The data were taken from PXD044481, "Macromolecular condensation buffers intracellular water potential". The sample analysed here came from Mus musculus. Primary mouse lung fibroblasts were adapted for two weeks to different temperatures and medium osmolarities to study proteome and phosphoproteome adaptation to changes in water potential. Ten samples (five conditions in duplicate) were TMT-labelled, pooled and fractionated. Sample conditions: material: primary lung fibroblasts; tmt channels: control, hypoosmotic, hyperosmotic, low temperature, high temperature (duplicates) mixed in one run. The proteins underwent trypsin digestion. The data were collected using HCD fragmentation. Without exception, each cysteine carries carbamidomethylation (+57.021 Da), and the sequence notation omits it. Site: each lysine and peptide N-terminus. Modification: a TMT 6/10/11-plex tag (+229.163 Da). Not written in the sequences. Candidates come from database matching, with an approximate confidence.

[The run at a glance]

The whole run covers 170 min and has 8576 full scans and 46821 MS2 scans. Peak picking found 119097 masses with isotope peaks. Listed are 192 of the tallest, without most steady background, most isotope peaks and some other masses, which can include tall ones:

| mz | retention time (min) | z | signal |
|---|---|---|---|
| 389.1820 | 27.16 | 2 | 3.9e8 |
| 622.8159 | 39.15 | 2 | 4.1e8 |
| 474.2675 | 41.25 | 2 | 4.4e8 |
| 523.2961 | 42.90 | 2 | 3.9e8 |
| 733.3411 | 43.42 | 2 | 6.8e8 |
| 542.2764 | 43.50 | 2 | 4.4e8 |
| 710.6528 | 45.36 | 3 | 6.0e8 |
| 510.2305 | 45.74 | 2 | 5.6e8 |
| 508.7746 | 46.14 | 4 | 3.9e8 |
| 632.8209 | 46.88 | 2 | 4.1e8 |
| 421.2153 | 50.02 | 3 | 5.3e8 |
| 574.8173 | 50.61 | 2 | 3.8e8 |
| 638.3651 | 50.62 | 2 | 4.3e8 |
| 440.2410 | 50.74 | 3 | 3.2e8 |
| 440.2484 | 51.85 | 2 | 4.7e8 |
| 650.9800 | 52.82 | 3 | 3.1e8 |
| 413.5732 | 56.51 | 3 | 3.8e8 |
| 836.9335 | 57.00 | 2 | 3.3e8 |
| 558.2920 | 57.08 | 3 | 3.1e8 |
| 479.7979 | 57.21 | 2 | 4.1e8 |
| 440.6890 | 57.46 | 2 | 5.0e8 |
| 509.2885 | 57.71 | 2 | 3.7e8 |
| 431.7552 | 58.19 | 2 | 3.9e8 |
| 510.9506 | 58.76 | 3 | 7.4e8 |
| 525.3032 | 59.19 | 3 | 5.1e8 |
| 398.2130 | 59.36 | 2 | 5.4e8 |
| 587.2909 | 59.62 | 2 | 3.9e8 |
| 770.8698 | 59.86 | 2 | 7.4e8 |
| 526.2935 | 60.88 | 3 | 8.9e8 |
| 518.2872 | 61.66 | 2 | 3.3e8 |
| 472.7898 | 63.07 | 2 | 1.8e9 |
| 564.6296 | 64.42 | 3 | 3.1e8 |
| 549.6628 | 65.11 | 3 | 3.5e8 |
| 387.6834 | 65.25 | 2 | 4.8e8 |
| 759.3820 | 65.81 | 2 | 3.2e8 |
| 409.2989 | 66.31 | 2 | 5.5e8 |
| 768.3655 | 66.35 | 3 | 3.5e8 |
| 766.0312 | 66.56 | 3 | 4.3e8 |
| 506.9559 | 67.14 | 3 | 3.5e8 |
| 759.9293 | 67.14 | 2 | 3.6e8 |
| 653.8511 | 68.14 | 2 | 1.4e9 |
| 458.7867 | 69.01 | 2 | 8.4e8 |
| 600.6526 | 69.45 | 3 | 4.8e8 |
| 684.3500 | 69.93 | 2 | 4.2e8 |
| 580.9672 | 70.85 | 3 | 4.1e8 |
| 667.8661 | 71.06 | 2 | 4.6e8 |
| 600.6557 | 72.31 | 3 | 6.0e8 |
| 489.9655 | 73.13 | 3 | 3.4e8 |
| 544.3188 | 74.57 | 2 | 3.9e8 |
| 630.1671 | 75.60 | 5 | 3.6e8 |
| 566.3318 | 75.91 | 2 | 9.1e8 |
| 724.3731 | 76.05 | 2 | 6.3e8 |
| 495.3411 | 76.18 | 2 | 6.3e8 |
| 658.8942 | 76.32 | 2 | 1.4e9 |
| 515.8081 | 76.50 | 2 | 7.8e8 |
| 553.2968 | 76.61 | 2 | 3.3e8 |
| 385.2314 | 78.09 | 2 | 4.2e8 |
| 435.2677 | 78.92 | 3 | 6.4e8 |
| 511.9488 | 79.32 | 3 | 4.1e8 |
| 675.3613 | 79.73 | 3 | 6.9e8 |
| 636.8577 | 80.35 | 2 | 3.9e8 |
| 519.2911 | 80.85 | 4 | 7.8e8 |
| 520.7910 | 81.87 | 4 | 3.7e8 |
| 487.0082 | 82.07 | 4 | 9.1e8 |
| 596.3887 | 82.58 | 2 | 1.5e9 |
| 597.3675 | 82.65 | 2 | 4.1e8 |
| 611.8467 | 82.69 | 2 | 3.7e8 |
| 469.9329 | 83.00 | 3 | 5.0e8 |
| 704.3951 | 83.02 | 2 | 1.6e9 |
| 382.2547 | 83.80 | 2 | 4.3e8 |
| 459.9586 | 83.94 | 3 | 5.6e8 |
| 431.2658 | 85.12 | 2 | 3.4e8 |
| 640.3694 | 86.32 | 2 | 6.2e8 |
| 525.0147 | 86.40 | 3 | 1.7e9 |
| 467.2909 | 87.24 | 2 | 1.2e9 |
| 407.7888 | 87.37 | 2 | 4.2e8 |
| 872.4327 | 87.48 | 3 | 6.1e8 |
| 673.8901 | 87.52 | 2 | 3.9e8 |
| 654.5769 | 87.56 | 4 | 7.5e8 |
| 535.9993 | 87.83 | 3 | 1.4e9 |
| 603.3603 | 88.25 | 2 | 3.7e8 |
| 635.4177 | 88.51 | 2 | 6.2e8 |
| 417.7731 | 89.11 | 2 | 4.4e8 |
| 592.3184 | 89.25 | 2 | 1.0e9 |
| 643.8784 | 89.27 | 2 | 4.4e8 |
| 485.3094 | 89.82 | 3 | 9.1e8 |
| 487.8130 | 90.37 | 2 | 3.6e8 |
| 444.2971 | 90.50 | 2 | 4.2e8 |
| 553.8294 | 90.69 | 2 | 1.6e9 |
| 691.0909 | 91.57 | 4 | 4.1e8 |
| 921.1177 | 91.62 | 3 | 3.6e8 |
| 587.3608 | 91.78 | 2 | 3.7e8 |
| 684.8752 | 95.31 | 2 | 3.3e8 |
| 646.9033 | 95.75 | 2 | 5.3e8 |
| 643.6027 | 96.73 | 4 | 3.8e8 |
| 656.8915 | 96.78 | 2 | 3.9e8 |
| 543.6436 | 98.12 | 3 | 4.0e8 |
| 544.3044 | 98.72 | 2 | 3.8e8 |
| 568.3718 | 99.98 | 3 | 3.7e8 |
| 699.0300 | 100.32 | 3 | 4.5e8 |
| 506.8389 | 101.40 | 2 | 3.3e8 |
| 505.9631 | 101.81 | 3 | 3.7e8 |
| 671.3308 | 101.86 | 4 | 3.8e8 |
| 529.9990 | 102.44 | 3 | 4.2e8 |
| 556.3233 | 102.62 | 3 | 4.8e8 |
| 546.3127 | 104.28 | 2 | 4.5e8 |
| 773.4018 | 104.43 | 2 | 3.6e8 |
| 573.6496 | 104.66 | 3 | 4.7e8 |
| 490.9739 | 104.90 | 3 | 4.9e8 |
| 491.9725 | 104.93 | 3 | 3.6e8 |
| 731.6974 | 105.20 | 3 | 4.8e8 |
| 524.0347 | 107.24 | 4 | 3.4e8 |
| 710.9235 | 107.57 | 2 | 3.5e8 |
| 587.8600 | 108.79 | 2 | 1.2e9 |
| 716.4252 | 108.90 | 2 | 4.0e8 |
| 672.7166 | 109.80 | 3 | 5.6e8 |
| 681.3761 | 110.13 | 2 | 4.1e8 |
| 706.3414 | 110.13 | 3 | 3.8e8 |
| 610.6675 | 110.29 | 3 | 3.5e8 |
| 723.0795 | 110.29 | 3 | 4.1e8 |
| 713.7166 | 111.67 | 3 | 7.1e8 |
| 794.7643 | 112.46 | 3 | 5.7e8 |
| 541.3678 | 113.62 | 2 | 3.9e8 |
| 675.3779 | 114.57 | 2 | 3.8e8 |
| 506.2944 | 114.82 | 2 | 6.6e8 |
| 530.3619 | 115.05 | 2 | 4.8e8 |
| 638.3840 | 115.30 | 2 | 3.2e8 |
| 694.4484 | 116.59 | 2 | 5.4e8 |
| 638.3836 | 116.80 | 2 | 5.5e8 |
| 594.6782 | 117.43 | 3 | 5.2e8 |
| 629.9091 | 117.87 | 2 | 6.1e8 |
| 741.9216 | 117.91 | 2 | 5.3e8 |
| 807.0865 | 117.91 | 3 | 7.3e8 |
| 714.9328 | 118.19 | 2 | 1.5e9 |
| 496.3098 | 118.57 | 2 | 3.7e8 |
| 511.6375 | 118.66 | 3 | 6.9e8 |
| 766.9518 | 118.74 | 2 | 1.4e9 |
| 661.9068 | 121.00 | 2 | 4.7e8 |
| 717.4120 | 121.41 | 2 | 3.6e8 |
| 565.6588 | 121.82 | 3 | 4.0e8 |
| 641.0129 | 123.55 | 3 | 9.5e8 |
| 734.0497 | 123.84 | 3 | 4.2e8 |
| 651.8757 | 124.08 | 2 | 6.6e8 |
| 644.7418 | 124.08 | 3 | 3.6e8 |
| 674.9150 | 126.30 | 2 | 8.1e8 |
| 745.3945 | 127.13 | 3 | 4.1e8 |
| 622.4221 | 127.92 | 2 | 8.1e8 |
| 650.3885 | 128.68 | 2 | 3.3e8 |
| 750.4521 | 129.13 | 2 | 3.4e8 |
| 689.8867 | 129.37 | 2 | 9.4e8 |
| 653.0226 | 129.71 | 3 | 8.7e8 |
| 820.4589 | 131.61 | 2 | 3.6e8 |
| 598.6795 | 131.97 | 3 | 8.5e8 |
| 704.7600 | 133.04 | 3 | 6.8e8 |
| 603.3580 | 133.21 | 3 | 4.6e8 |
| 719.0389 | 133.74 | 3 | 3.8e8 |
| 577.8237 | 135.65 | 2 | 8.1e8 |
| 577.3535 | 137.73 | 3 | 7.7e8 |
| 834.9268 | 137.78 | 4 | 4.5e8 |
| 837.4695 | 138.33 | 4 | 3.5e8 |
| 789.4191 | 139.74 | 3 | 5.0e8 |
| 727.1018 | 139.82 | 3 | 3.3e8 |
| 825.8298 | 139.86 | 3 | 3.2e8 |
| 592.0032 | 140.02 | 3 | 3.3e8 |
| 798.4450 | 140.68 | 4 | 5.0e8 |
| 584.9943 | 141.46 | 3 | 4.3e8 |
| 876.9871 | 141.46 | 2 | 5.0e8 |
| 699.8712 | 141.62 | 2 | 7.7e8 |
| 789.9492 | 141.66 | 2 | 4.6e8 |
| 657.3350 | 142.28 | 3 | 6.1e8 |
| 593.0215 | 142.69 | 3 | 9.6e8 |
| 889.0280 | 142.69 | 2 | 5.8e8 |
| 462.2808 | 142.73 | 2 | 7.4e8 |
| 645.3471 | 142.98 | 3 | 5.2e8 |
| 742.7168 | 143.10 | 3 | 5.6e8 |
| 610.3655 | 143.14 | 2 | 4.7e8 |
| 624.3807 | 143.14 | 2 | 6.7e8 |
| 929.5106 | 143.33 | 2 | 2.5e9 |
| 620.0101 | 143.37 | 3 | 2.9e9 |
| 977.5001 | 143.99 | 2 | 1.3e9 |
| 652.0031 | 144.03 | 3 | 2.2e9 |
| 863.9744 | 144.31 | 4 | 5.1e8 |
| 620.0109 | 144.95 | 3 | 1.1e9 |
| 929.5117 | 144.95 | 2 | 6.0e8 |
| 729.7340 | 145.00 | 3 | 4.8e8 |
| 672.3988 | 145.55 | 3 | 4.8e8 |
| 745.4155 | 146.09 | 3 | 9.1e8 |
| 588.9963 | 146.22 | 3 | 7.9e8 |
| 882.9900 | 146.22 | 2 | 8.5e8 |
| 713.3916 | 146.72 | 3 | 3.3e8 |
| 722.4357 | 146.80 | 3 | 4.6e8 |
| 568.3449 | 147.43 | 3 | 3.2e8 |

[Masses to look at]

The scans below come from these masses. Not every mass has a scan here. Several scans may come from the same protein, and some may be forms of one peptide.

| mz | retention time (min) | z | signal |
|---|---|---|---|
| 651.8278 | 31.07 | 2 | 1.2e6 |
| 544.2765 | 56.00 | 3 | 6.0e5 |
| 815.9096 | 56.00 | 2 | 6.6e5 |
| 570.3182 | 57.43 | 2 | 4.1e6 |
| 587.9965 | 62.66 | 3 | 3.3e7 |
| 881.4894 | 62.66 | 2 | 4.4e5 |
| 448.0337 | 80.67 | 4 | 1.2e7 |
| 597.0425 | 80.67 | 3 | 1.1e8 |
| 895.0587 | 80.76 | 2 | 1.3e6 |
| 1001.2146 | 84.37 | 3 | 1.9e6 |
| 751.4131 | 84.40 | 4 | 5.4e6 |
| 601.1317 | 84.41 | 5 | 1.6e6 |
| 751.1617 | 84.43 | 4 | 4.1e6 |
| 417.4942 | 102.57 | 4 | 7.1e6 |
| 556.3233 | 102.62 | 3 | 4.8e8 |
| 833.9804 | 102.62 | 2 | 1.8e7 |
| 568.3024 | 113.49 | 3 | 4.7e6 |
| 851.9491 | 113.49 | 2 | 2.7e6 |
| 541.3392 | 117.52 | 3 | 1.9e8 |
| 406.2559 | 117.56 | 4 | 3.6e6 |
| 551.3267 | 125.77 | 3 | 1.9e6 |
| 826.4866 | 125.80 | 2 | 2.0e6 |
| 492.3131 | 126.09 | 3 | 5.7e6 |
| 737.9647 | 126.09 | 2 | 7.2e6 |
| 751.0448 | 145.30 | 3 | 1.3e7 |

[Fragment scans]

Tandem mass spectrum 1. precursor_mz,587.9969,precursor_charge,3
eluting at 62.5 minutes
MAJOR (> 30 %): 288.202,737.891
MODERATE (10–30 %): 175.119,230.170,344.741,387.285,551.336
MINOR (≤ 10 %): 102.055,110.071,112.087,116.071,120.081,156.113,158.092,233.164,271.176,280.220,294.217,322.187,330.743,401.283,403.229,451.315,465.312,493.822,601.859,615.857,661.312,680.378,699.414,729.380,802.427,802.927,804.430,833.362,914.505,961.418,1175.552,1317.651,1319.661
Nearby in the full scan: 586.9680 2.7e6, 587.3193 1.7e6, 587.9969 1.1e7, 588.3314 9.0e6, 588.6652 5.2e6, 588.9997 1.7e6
Rank 1: KTIQGDEEDLR
ID confidence: firm
From: Alpha-soluble NSF attachment protein (Napa, Q9DB05)
Peak annotations:
| m/z | ion |
|---|---|
| 102.055 | immonium E |
| 112.087 | immonium R-NH3 |
| 158.092 | y1-NH3 |
| 175.119 | y1 |
| 230.170 | intact tag |
| 271.176 | y2-NH3 |
| 288.202 | y2 |
| 294.217 | b1^2 |
| 344.741 | b2^2 |
| 401.283 | b3^2 |
| 403.229 | y3 |
| 465.312 | b4^2 |
| 493.822 | b5^2 |
| 551.336 | b6^2 |
| 615.857 | b7^2 |
| 661.312 | y5 |
| 680.378 | b8^2 |
| 729.380 | b9-NH3^2 |
| 737.891 | b9^2 |
| 833.362 | y7 |
| 961.418 | y8 |
| 1175.552 | y10 |

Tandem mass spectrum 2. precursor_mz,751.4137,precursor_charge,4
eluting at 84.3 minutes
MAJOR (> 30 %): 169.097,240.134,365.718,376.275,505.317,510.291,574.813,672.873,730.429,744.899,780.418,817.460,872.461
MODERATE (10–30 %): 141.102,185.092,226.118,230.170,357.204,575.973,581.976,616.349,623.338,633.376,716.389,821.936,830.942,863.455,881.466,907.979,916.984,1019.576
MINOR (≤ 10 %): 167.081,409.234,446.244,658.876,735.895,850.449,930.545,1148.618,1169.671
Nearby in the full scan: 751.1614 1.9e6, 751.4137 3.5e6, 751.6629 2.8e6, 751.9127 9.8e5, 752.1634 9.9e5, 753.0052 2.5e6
Rank 1: TDKTDEPVSGATTAPAALSPQEK isolated at M+1
ID confidence: firm
From: Tensin-1 (Tns1, E9Q0S6)
Peak annotations:
| m/z | ion |
|---|---|
| 141.102 | int AP-CO |
| 167.081 | int SP-H2O |
| 169.097 | int AP |
| 185.092 | int SP |
| 226.118 | int PQ |
| 230.170 | intact tag |
| 240.134 | int APA |
| 357.204 | y4-NH3^2 |
| 365.718 | y4^2 |
| 376.275 | y1 |
| 409.234 | y5^2 |
| 446.244 | b2 |
| 505.317 | y2 |
| 510.291 | b5^2 |
| 574.813 | b6^2 |
| 616.349 | y3-NH3 |
| 623.338 | b7^2 |
| 633.376 | y3 |
| 672.873 | b8^2 |
| 716.389 | b9^2 |
| 730.429 | y4 |
| 735.895 | b10-H2O^2 |
| 744.899 | b10^2 |
| 780.418 | b11^2 |
| 817.460 | y5 |
| 821.936 | b12-H2O^2 |
| 830.942 | b12^2 |
| 872.461 | b13-H2O^2 |
| 881.466 | b13^2 |
| 907.979 | b14-H2O^2 |
| 916.984 | b14^2 |
| 930.545 | y6 |
| 1019.576 | b5 |
| 1148.618 | b6 |
| 1169.671 | y9 |

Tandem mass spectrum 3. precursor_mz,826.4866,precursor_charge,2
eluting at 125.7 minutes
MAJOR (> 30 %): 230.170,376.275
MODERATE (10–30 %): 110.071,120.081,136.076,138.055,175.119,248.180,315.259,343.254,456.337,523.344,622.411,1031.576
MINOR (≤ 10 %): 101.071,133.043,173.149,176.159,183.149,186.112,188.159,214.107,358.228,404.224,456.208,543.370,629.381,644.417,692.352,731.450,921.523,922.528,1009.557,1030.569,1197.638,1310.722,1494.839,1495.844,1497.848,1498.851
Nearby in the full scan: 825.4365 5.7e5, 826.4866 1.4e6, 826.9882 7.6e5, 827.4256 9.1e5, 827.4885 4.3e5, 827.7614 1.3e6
Rank 1: ILSTSPSDVFK
ID confidence: firm
From: Mitochondrial inner membrane protease subunit 1 (Immp1l, Q9CQU8)
Peak annotations:
| m/z | ion |
|---|---|
| 120.081 | immonium F |
| 230.170 | intact tag |
| 315.259 | a1 |
| 343.254 | b1 |
| 376.275 | y1 |
| 404.224 | y5-NH3^2 |
| 456.337 | b2 |
| 523.344 | y2 |
| 543.370 | b3 |
| 622.411 | y3 |
| 644.417 | b4 |
| 731.450 | b5 |
| 921.523 | y6 |
| 922.528 | y6 M+1 |
| 1030.569 | b8 |

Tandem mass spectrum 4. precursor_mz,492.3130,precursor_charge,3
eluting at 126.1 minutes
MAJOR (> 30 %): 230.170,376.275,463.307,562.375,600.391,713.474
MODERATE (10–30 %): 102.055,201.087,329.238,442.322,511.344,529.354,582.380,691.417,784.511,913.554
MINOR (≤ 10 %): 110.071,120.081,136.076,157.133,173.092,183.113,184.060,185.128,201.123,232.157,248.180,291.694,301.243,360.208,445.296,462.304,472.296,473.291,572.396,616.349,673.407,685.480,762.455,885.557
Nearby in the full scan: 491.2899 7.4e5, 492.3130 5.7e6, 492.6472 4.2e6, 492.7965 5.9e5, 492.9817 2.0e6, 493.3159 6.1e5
Rank 1: VISALAEVSK
ID confidence: firm
From: Isoform 2 of Kinesin-like protein KIF1B (Kif1b, Q60575-2) (or a close relative)
Peak annotations:
| m/z | ion |
|---|---|
| 102.055 | immonium E |
| 157.133 | int AL-CO |
| 173.092 | int AE-CO |
| 183.113 | int IS-H2O |
| 185.128 | int AL |
| 201.087 | int AE |
| 201.123 | int IS |
| 230.170 | intact tag |
| 232.157 | y2^2 |
| 301.243 | a1 |
| 329.238 | b1 |
| 376.275 | y1 |
| 442.322 | b2 |
| 445.296 | y2-H2O |
| 463.307 | y2 |
| 511.344 | b3-H2O |
| 529.354 | b3 |
| 562.375 | y3 |
| 572.396 | a4 |
| 582.380 | b4-H2O |
| 600.391 | b4 |
| 673.407 | y4-H2O |
| 685.480 | a5 |
| 691.417 | y4 |
| 713.474 | b5 |
| 762.455 | y5 |
| 784.511 | b6 |
| 885.557 | a7 |
| 913.554 | b7 |

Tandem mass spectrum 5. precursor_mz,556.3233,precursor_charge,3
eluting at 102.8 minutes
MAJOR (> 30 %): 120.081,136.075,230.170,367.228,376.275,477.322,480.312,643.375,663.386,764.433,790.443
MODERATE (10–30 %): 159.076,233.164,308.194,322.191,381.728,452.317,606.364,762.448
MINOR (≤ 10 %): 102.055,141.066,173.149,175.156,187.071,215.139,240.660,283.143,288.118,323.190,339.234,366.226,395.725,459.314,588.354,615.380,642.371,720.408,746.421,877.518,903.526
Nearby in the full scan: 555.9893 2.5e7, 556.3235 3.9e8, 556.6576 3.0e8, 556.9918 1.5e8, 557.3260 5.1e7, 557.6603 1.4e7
Rank 1: HIYFITGETK
ID confidence: firm
From: Heat shock protein HSP 90-alpha (Hsp90aa1, P07901)
Peak annotations:
| m/z | ion |
|---|---|
| 102.055 | immonium E |
| 120.081 | immonium F |
| 136.075 | immonium Y |
| 141.066 | int TG-H2O |
| 159.076 | int TG |
| 187.071 | int GE |
| 215.139 | int IT |
| 230.170 | intact tag |
| 240.660 | b2^2 |
| 288.118 | int TGE |
| 322.191 | b3^2 |
| 323.190 | y4-H2O^2 |
| 339.234 | a1 |
| 367.228 | b1 |
| 376.275 | y1 |
| 395.725 | b4^2 |
| 452.317 | a2 |
| 459.314 | y2-H2O |
| 477.322 | y2 |
| 480.312 | b2 |
| 588.354 | y3-H2O |
| 606.364 | y3 |
| 615.380 | a3 |
| 643.375 | b3 |
| 663.386 | y4 |
| 746.421 | y5-H2O |
| 762.448 | a4 |
| 764.433 | y5 |
| 790.443 | b4 |
| 877.518 | y6 |
| 903.526 | b5 |

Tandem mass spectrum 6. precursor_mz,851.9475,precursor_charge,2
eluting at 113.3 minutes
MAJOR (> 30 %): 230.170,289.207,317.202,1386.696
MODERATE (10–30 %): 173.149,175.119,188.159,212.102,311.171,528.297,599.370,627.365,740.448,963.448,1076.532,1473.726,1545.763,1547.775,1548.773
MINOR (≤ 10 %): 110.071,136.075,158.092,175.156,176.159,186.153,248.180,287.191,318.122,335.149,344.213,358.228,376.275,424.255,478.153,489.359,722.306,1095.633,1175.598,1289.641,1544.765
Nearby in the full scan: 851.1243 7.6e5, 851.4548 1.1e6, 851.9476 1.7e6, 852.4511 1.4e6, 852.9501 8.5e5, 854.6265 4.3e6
Rank 1: SPNVLLQNLCCR
ID confidence: firm
From: Gamma-tubulin complex component 3 (Tubgcp3, P58854)
Peak annotations:
| m/z | ion |
|---|---|
| 158.092 | y1-NH3 |
| 175.119 | y1 |
| 212.102 | int PN |
| 230.170 | intact tag |
| 289.207 | a1 |
| 311.171 | int PNV |
| 317.202 | b1 |
| 318.122 | y2-NH3 |
| 335.149 | y2 |
| 424.255 | int PNVL |
| 478.153 | y3-NH3 |
| 528.297 | b3 |
| 599.370 | a4 |
| 627.365 | b4 |
| 722.306 | y5 |
| 740.448 | b5 |
| 963.448 | y7 |
| 1076.532 | y8 |
| 1095.633 | b8 |
| 1175.598 | y9 |
| 1289.641 | y10 |
| 1386.696 | y11 |

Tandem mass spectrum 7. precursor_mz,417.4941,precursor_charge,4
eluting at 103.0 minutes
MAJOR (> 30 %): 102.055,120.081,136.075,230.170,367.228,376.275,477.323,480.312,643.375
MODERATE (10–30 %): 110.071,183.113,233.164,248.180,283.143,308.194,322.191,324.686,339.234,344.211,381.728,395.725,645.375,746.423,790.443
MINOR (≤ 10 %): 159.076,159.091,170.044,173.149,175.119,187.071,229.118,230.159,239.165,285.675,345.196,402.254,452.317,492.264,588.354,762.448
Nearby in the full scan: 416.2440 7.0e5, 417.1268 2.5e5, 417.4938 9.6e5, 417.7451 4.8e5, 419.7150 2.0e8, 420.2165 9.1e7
The same neutral mass as scan 5, in a different charge state and at about the same time. The peaks in common include that scan's b1, b2, b3, b3^2, b4, b4^2, y1 and y2.
Rank 1: HIYFITGETK
ID confidence: firm
From: Heat shock protein HSP 90-alpha (Hsp90aa1, P07901)
Peak annotations:
| m/z | ion |
|---|---|
| 102.055 | immonium E |
| 110.071 | immonium H |
| 120.081 | immonium F |
| 136.075 | immonium Y |
| 159.076 | int TG |
| 187.071 | int GE |
| 230.159 | y2-H2O^2 |
| 230.170 | intact tag |
| 239.165 | y2^2 |
| 322.191 | b3^2 |
| 339.234 | a1 |
| 367.228 | b1 |
| 376.275 | y1 |
| 395.725 | b4^2 |
| 452.317 | a2 |
| 477.323 | y2 |
| 480.312 | b2 |
| 588.354 | y3-H2O |
| 643.375 | b3 |
| 645.375 | y4-H2O |
| 746.423 | y5-H2O |
| 762.448 | a4 |
| 790.443 | b4 |

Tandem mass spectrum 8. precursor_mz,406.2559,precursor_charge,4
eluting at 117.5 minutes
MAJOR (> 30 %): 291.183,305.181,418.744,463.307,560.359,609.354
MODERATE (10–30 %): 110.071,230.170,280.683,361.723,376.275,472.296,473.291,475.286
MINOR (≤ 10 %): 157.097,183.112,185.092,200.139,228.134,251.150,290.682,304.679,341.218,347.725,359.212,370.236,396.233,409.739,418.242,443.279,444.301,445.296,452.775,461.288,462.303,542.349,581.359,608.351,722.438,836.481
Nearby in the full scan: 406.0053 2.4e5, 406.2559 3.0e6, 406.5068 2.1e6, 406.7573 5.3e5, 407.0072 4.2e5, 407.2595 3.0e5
Rank 1: ELHINLIPSK
ID confidence: firm
From: Heat shock protein HSP 90-alpha (Hsp90aa1, P07901)
Peak annotations:
| m/z | ion |
|---|---|
| 110.071 | immonium H |
| 157.097 | int PS-CO |
| 185.092 | int PS |
| 200.139 | int IN-CO |
| 228.134 | int IN |
| 230.170 | intact tag |
| 251.150 | int LH |
| 280.683 | y3^2 |
| 305.181 | b3^2 |
| 341.218 | int INL |
| 359.212 | b1 |
| 361.723 | b4^2 |
| 376.275 | y1 |
| 409.739 | b5-H2O^2 |
| 418.744 | b5^2 |
| 444.301 | a2 |
| 445.296 | y2-H2O |
| 463.307 | y2 |
| 472.296 | b2 |
| 475.286 | b6^2 |
| 542.349 | y3-H2O |
| 560.359 | y3 |
| 581.359 | a3 |
| 609.354 | b3 |
| 722.438 | b4 |
| 836.481 | b5 |

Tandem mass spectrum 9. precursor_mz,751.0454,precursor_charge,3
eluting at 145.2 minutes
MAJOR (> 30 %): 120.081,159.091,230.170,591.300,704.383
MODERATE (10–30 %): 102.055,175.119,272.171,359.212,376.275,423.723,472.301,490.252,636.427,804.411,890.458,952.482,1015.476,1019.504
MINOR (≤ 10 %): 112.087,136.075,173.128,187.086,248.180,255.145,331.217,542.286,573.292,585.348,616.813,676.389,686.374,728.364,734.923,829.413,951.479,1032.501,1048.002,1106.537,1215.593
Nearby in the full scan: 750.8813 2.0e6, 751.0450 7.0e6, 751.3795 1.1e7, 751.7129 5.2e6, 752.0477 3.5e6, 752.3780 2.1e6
Rank 1: EMTLWESLGETWMRPR
ID confidence: firm
From: Epidermal growth factor receptor kinase substrate 8-like protein 2 (Eps8l2, Q99K30)
Peak annotations:
| m/z | ion |
|---|---|
| 102.055 | immonium E |
| 112.087 | immonium R-NH3 |
| 159.091 | immonium W |
| 175.119 | y1 |
| 230.170 | intact tag |
| 255.145 | y2-NH3 |
| 272.171 | y2 |
| 331.217 | a1 |
| 359.212 | b1 |
| 423.723 | y6^2 |
| 490.252 | b2 |
| 542.286 | y4-NH3 |
| 573.292 | y9^2 |
| 591.300 | b3 |
| 616.813 | y10^2 |
| 676.389 | a4 |
| 686.374 | b4-H2O |
| 704.383 | b4 |
| 728.364 | y5-NH3 |
| 829.413 | y6-NH3 |
| 890.458 | b5 |
| 1015.476 | y8-NH3 |
| 1019.504 | b6 |
| 1032.501 | y8 |
| 1106.537 | b7 |
| 1215.593 | y10-NH3 |

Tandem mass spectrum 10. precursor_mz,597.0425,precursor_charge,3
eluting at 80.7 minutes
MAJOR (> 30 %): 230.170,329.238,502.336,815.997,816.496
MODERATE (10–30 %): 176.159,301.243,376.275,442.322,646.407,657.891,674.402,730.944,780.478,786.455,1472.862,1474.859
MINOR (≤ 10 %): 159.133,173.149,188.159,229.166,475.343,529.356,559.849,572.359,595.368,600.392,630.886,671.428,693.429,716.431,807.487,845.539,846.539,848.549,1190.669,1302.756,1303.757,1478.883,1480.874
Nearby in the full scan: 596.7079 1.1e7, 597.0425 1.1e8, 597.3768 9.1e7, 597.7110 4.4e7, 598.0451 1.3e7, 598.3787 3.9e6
Rank 1: VLSAADKGNVK
ID confidence: firm
From: Hemoglobin subunit alpha (HBA, P01966, Bos taurus) (or a close relative), a common contaminant
Peak annotations:
| m/z | ion |
|---|---|
| 230.170 | intact tag |
| 301.243 | a1 |
| 329.238 | b1 |
| 376.275 | y1 |
| 442.322 | b2 |
| 475.343 | y2 |
| 502.336 | y5^2 |
| 529.356 | b3 |
| 559.849 | y6^2 |
| 572.359 | b7^2 |
| 595.368 | y7^2 |
| 600.392 | b4 |
| 630.886 | y8^2 |
| 646.407 | y4 |
| 657.891 | b9^2 |
| 671.428 | b5 |
| 674.402 | y9^2 |
| 730.944 | y10^2 |
| 786.455 | b6 |

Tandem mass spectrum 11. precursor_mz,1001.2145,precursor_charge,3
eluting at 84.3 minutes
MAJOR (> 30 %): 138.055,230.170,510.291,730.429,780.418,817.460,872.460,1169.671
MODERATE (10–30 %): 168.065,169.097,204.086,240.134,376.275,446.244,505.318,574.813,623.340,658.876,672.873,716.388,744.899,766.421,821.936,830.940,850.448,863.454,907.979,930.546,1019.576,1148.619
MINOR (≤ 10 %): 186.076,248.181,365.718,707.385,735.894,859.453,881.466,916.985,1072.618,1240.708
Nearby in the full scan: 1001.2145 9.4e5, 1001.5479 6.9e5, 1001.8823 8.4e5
Rank 1: TDKTDEPVSGATTAPAALSPQEK
ID confidence: firm
From: Tensin-1 (Tns1, E9Q0S6)
Peak annotations:
| m/z | ion |
|---|---|
| 169.097 | int AP |
| 230.170 | intact tag |
| 240.134 | int APA |
| 365.718 | y4^2 |
| 376.275 | y1 |
| 446.244 | b2 |
| 505.318 | y2 |
| 510.291 | b5^2 |
| 574.813 | b6^2 |
| 623.340 | b7^2 |
| 672.873 | b8^2 |
| 707.385 | b9-H2O^2 |
| 716.388 | b9^2 |
| 730.429 | y4 |
| 735.894 | b10-H2O^2 |
| 744.899 | b10^2 |
| 780.418 | b11^2 |
| 817.460 | y5 |
| 821.936 | b12-H2O^2 |
| 830.940 | b12^2 |
| 872.460 | b13-H2O^2 |
| 881.466 | b13^2 |
| 907.979 | b14-H2O^2 |
| 916.985 | b14^2 |
| 930.546 | y6 |
| 1019.576 | b5 |
| 1072.618 | y8 |
| 1148.619 | b6 |
| 1169.671 | y9 |
| 1240.708 | y10 |

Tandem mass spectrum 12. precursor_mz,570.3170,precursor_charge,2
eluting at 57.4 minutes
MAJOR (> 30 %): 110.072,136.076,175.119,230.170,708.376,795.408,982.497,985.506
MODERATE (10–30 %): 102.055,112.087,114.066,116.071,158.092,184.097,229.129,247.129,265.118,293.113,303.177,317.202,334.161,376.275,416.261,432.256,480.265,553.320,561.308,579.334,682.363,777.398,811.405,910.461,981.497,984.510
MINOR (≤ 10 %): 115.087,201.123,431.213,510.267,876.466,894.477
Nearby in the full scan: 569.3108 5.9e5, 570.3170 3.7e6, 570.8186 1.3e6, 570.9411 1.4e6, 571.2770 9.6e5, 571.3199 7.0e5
Rank 1: SYVESVAR
ID confidence: firm
From: Tensin-1 (Tns1, E9Q0S6)
Peak annotations:
| m/z | ion |
|---|---|
| 102.055 | immonium E |
| 112.087 | immonium R-NH3 |
| 136.076 | immonium Y |
| 158.092 | y1-NH3 |
| 175.119 | y1 |
| 229.129 | y2-NH3 |
| 230.170 | intact tag |
| 317.202 | b1 |
| 432.256 | y4 |
| 480.265 | b2 |
| 579.334 | b3 |
| 708.376 | b4 |
| 777.398 | b5-H2O |
| 795.408 | b5 |
| 876.466 | b6-H2O |
| 894.477 | b6 |

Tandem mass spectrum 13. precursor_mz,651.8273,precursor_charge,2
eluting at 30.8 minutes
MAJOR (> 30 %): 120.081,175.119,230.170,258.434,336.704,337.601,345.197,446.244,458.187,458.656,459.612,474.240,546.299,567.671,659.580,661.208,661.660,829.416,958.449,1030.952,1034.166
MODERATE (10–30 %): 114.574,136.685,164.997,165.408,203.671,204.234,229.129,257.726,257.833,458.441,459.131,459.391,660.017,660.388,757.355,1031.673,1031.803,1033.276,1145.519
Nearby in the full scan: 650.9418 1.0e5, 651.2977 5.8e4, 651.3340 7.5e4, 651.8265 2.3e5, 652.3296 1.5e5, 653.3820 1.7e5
Rank 1: DEPGEGSGVAR
ID confidence: firm
From: E3 ubiquitin-protein ligase UBR5 (Ubr5, Q80TP3)
Peak annotations:
| m/z | ion |
|---|---|
| 175.119 | y1 |
| 229.129 | y2-NH3 |
| 230.170 | intact tag |
| 345.197 | b1 |
| 446.244 | a2 |
| 474.240 | b2 |
| 546.299 | y6 |
| 757.355 | b5 |
| 829.416 | y9 |

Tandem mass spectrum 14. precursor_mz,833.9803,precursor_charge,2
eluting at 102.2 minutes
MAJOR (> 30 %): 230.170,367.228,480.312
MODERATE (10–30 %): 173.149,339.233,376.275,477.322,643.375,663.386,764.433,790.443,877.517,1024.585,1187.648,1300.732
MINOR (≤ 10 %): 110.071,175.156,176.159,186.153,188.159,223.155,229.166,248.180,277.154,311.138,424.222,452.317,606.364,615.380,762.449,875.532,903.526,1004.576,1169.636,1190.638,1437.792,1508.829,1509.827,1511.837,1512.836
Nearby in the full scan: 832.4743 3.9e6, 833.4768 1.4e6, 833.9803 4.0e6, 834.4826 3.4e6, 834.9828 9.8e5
Same neutral mass as scan 7, in a different charge state. Shared peaks include that scan's b1, b2, b3, b4, y1 and y2.
Rank 1: HIYFITGETK
ID confidence: firm
From: Heat shock protein HSP 90-alpha (Hsp90aa1, P07901)
Peak annotations:
| m/z | ion |
|---|---|
| 110.071 | immonium H |
| 230.170 | intact tag |
| 277.154 | int IY |
| 311.138 | int YF |
| 339.233 | a1 |
| 367.228 | b1 |
| 376.275 | y1 |
| 424.222 | int IYF |
| 452.317 | a2 |
| 477.322 | y2 |
| 480.312 | b2 |
| 606.364 | y3 |
| 615.380 | a3 |
| 643.375 | b3 |
| 663.386 | y4 |
| 762.449 | a4 |
| 764.433 | y5 |
| 790.443 | b4 |
| 875.532 | a5 |
| 877.517 | y6 |
| 903.526 | b5 |
| 1004.576 | b6 |
| 1024.585 | y7 |
| 1169.636 | y8-H2O |
| 1187.648 | y8 |
| 1190.638 | b8 |
| 1300.732 | y9 |

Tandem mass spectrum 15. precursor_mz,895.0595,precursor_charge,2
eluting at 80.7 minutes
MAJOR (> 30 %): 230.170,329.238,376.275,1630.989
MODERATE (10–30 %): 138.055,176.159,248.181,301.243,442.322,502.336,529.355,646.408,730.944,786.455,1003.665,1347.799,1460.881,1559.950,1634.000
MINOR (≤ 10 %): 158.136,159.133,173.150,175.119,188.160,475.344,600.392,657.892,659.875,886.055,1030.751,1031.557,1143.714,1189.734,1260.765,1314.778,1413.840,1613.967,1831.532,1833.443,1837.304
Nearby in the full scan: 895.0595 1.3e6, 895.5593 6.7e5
The same neutral mass as scan 10, at another charge and at about the same time. The peaks in common include scan 10's b4, b6, b9^2, y1, y2, y4, y5^2 and y10^2.
Rank 1: VLSAADKGNVK
ID confidence: firm
From: Hemoglobin subunit alpha (HBA, P01966, Bos taurus) (or a close relative), a common contaminant
Peak annotations:
| m/z | ion |
|---|---|
| 230.170 | intact tag |
| 301.243 | a1 |
| 329.238 | b1 |
| 376.275 | y1 |
| 442.322 | b2 |
| 475.344 | y2 |
| 502.336 | y5^2 |
| 529.355 | b3 |
| 600.392 | b4 |
| 646.408 | y4 |
| 657.892 | b9^2 |
| 730.944 | y10^2 |
| 786.455 | b6 |
| 886.055 | precursor-H2O^2 |
| 1003.665 | y5 |
| 1143.714 | b7 |
| 1189.734 | y7 |
| 1260.765 | y8 |
| 1314.778 | b9 |
| 1347.799 | y9 |
| 1413.840 | b10 |
| 1460.881 | y10 |

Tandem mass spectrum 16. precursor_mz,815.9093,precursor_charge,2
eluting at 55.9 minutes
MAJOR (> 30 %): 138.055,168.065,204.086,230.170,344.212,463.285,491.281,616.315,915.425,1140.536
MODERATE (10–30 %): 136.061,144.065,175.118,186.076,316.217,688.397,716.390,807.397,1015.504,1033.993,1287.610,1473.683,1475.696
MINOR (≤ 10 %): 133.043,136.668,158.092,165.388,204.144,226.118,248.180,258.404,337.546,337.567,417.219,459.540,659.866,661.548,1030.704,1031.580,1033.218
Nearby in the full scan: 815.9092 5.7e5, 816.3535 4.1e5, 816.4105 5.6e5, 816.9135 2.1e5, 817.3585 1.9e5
Rank 1: NFPQPSDAQGQGR
ID confidence: firm
From: Phospholipid-transporting ATPase VD (Atp10d, Q8K2X1)
Peak annotations:
| m/z | ion |
|---|---|
| 158.092 | y1-NH3 |
| 175.118 | y1 |
| 226.118 | int PQ |
| 230.170 | intact tag |
| 316.217 | a1 |
| 344.212 | b1 |
| 417.219 | y4 |
| 463.285 | a2 |
| 491.281 | b2 |
| 616.315 | y6 |
| 688.397 | a4 |
| 716.390 | b4 |
| 807.397 | precursor-NH3^2 |
| 915.425 | y9 |
| 1015.504 | b7 |
| 1140.536 | y11 |
| 1287.610 | y12 |

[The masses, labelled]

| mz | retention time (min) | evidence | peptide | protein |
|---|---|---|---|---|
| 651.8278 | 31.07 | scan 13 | DEPGEGSGVAR | Ubr5 |
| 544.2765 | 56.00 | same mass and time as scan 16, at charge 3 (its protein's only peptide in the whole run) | NFPQPSDAQGQGR | Atp10d (rests on one peptide) |
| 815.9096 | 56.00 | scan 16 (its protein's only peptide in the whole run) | NFPQPSDAQGQGR | Atp10d (rests on one peptide) |
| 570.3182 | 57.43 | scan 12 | SYVESVAR | Tns1 |
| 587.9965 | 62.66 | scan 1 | KTIQGDEEDLR | Napa |
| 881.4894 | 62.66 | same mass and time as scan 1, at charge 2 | KTIQGDEEDLR | Napa |
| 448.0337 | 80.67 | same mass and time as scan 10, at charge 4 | VLSAADKGNVK | HBA of Bos taurus (or a close relative), a contaminant |
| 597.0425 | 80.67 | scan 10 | VLSAADKGNVK | HBA of Bos taurus (or a close relative), a contaminant |
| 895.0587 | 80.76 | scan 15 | VLSAADKGNVK | HBA of Bos taurus (or a close relative), a contaminant |
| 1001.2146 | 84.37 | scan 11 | TDKTDEPVSGATTAPAALSPQEK | Tns1 |
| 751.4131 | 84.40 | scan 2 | TDKTDEPVSGATTAPAALSPQEK isolated at M+1 | Tns1 |
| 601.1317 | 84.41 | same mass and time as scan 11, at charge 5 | TDKTDEPVSGATTAPAALSPQEK | Tns1 |
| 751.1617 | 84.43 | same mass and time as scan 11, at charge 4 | TDKTDEPVSGATTAPAALSPQEK | Tns1 |
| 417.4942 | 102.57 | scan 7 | HIYFITGETK | Hsp90aa1 |
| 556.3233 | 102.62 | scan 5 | HIYFITGETK | Hsp90aa1 |
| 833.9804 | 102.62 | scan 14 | HIYFITGETK | Hsp90aa1 |
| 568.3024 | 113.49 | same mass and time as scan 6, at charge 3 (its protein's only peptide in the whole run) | SPNVLLQNLCCR | Tubgcp3 (rests on one peptide) |
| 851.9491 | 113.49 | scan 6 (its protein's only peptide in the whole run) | SPNVLLQNLCCR | Tubgcp3 (rests on one peptide) |
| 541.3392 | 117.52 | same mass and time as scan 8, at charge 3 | ELHINLIPSK | Hsp90aa1 |
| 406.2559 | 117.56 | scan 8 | ELHINLIPSK | Hsp90aa1 |
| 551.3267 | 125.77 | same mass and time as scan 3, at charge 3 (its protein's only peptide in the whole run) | ILSTSPSDVFK | Immp1l (rests on one peptide) |
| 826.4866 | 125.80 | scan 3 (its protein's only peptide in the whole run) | ILSTSPSDVFK | Immp1l (rests on one peptide) |
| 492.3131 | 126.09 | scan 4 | VISALAEVSK | Kif1b (or a close relative) |
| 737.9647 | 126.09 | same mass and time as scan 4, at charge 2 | VISALAEVSK | Kif1b (or a close relative) |
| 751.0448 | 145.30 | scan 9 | EMTLWESLGETWMRPR | Eps8l2 |

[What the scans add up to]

- Scans 2, 11 and 12: 2 peptides of Tensin-1 (Tns1, E9Q0S6). These scans cover residues 586-608 and 1179-1186 of its 1888 residues.
- Scans 5, 7, 8 and 14: 2 peptides of Heat shock protein HSP 90-alpha (Hsp90aa1, P07901). These scans cover residues 75-84 and 491-500 of its 733 residues.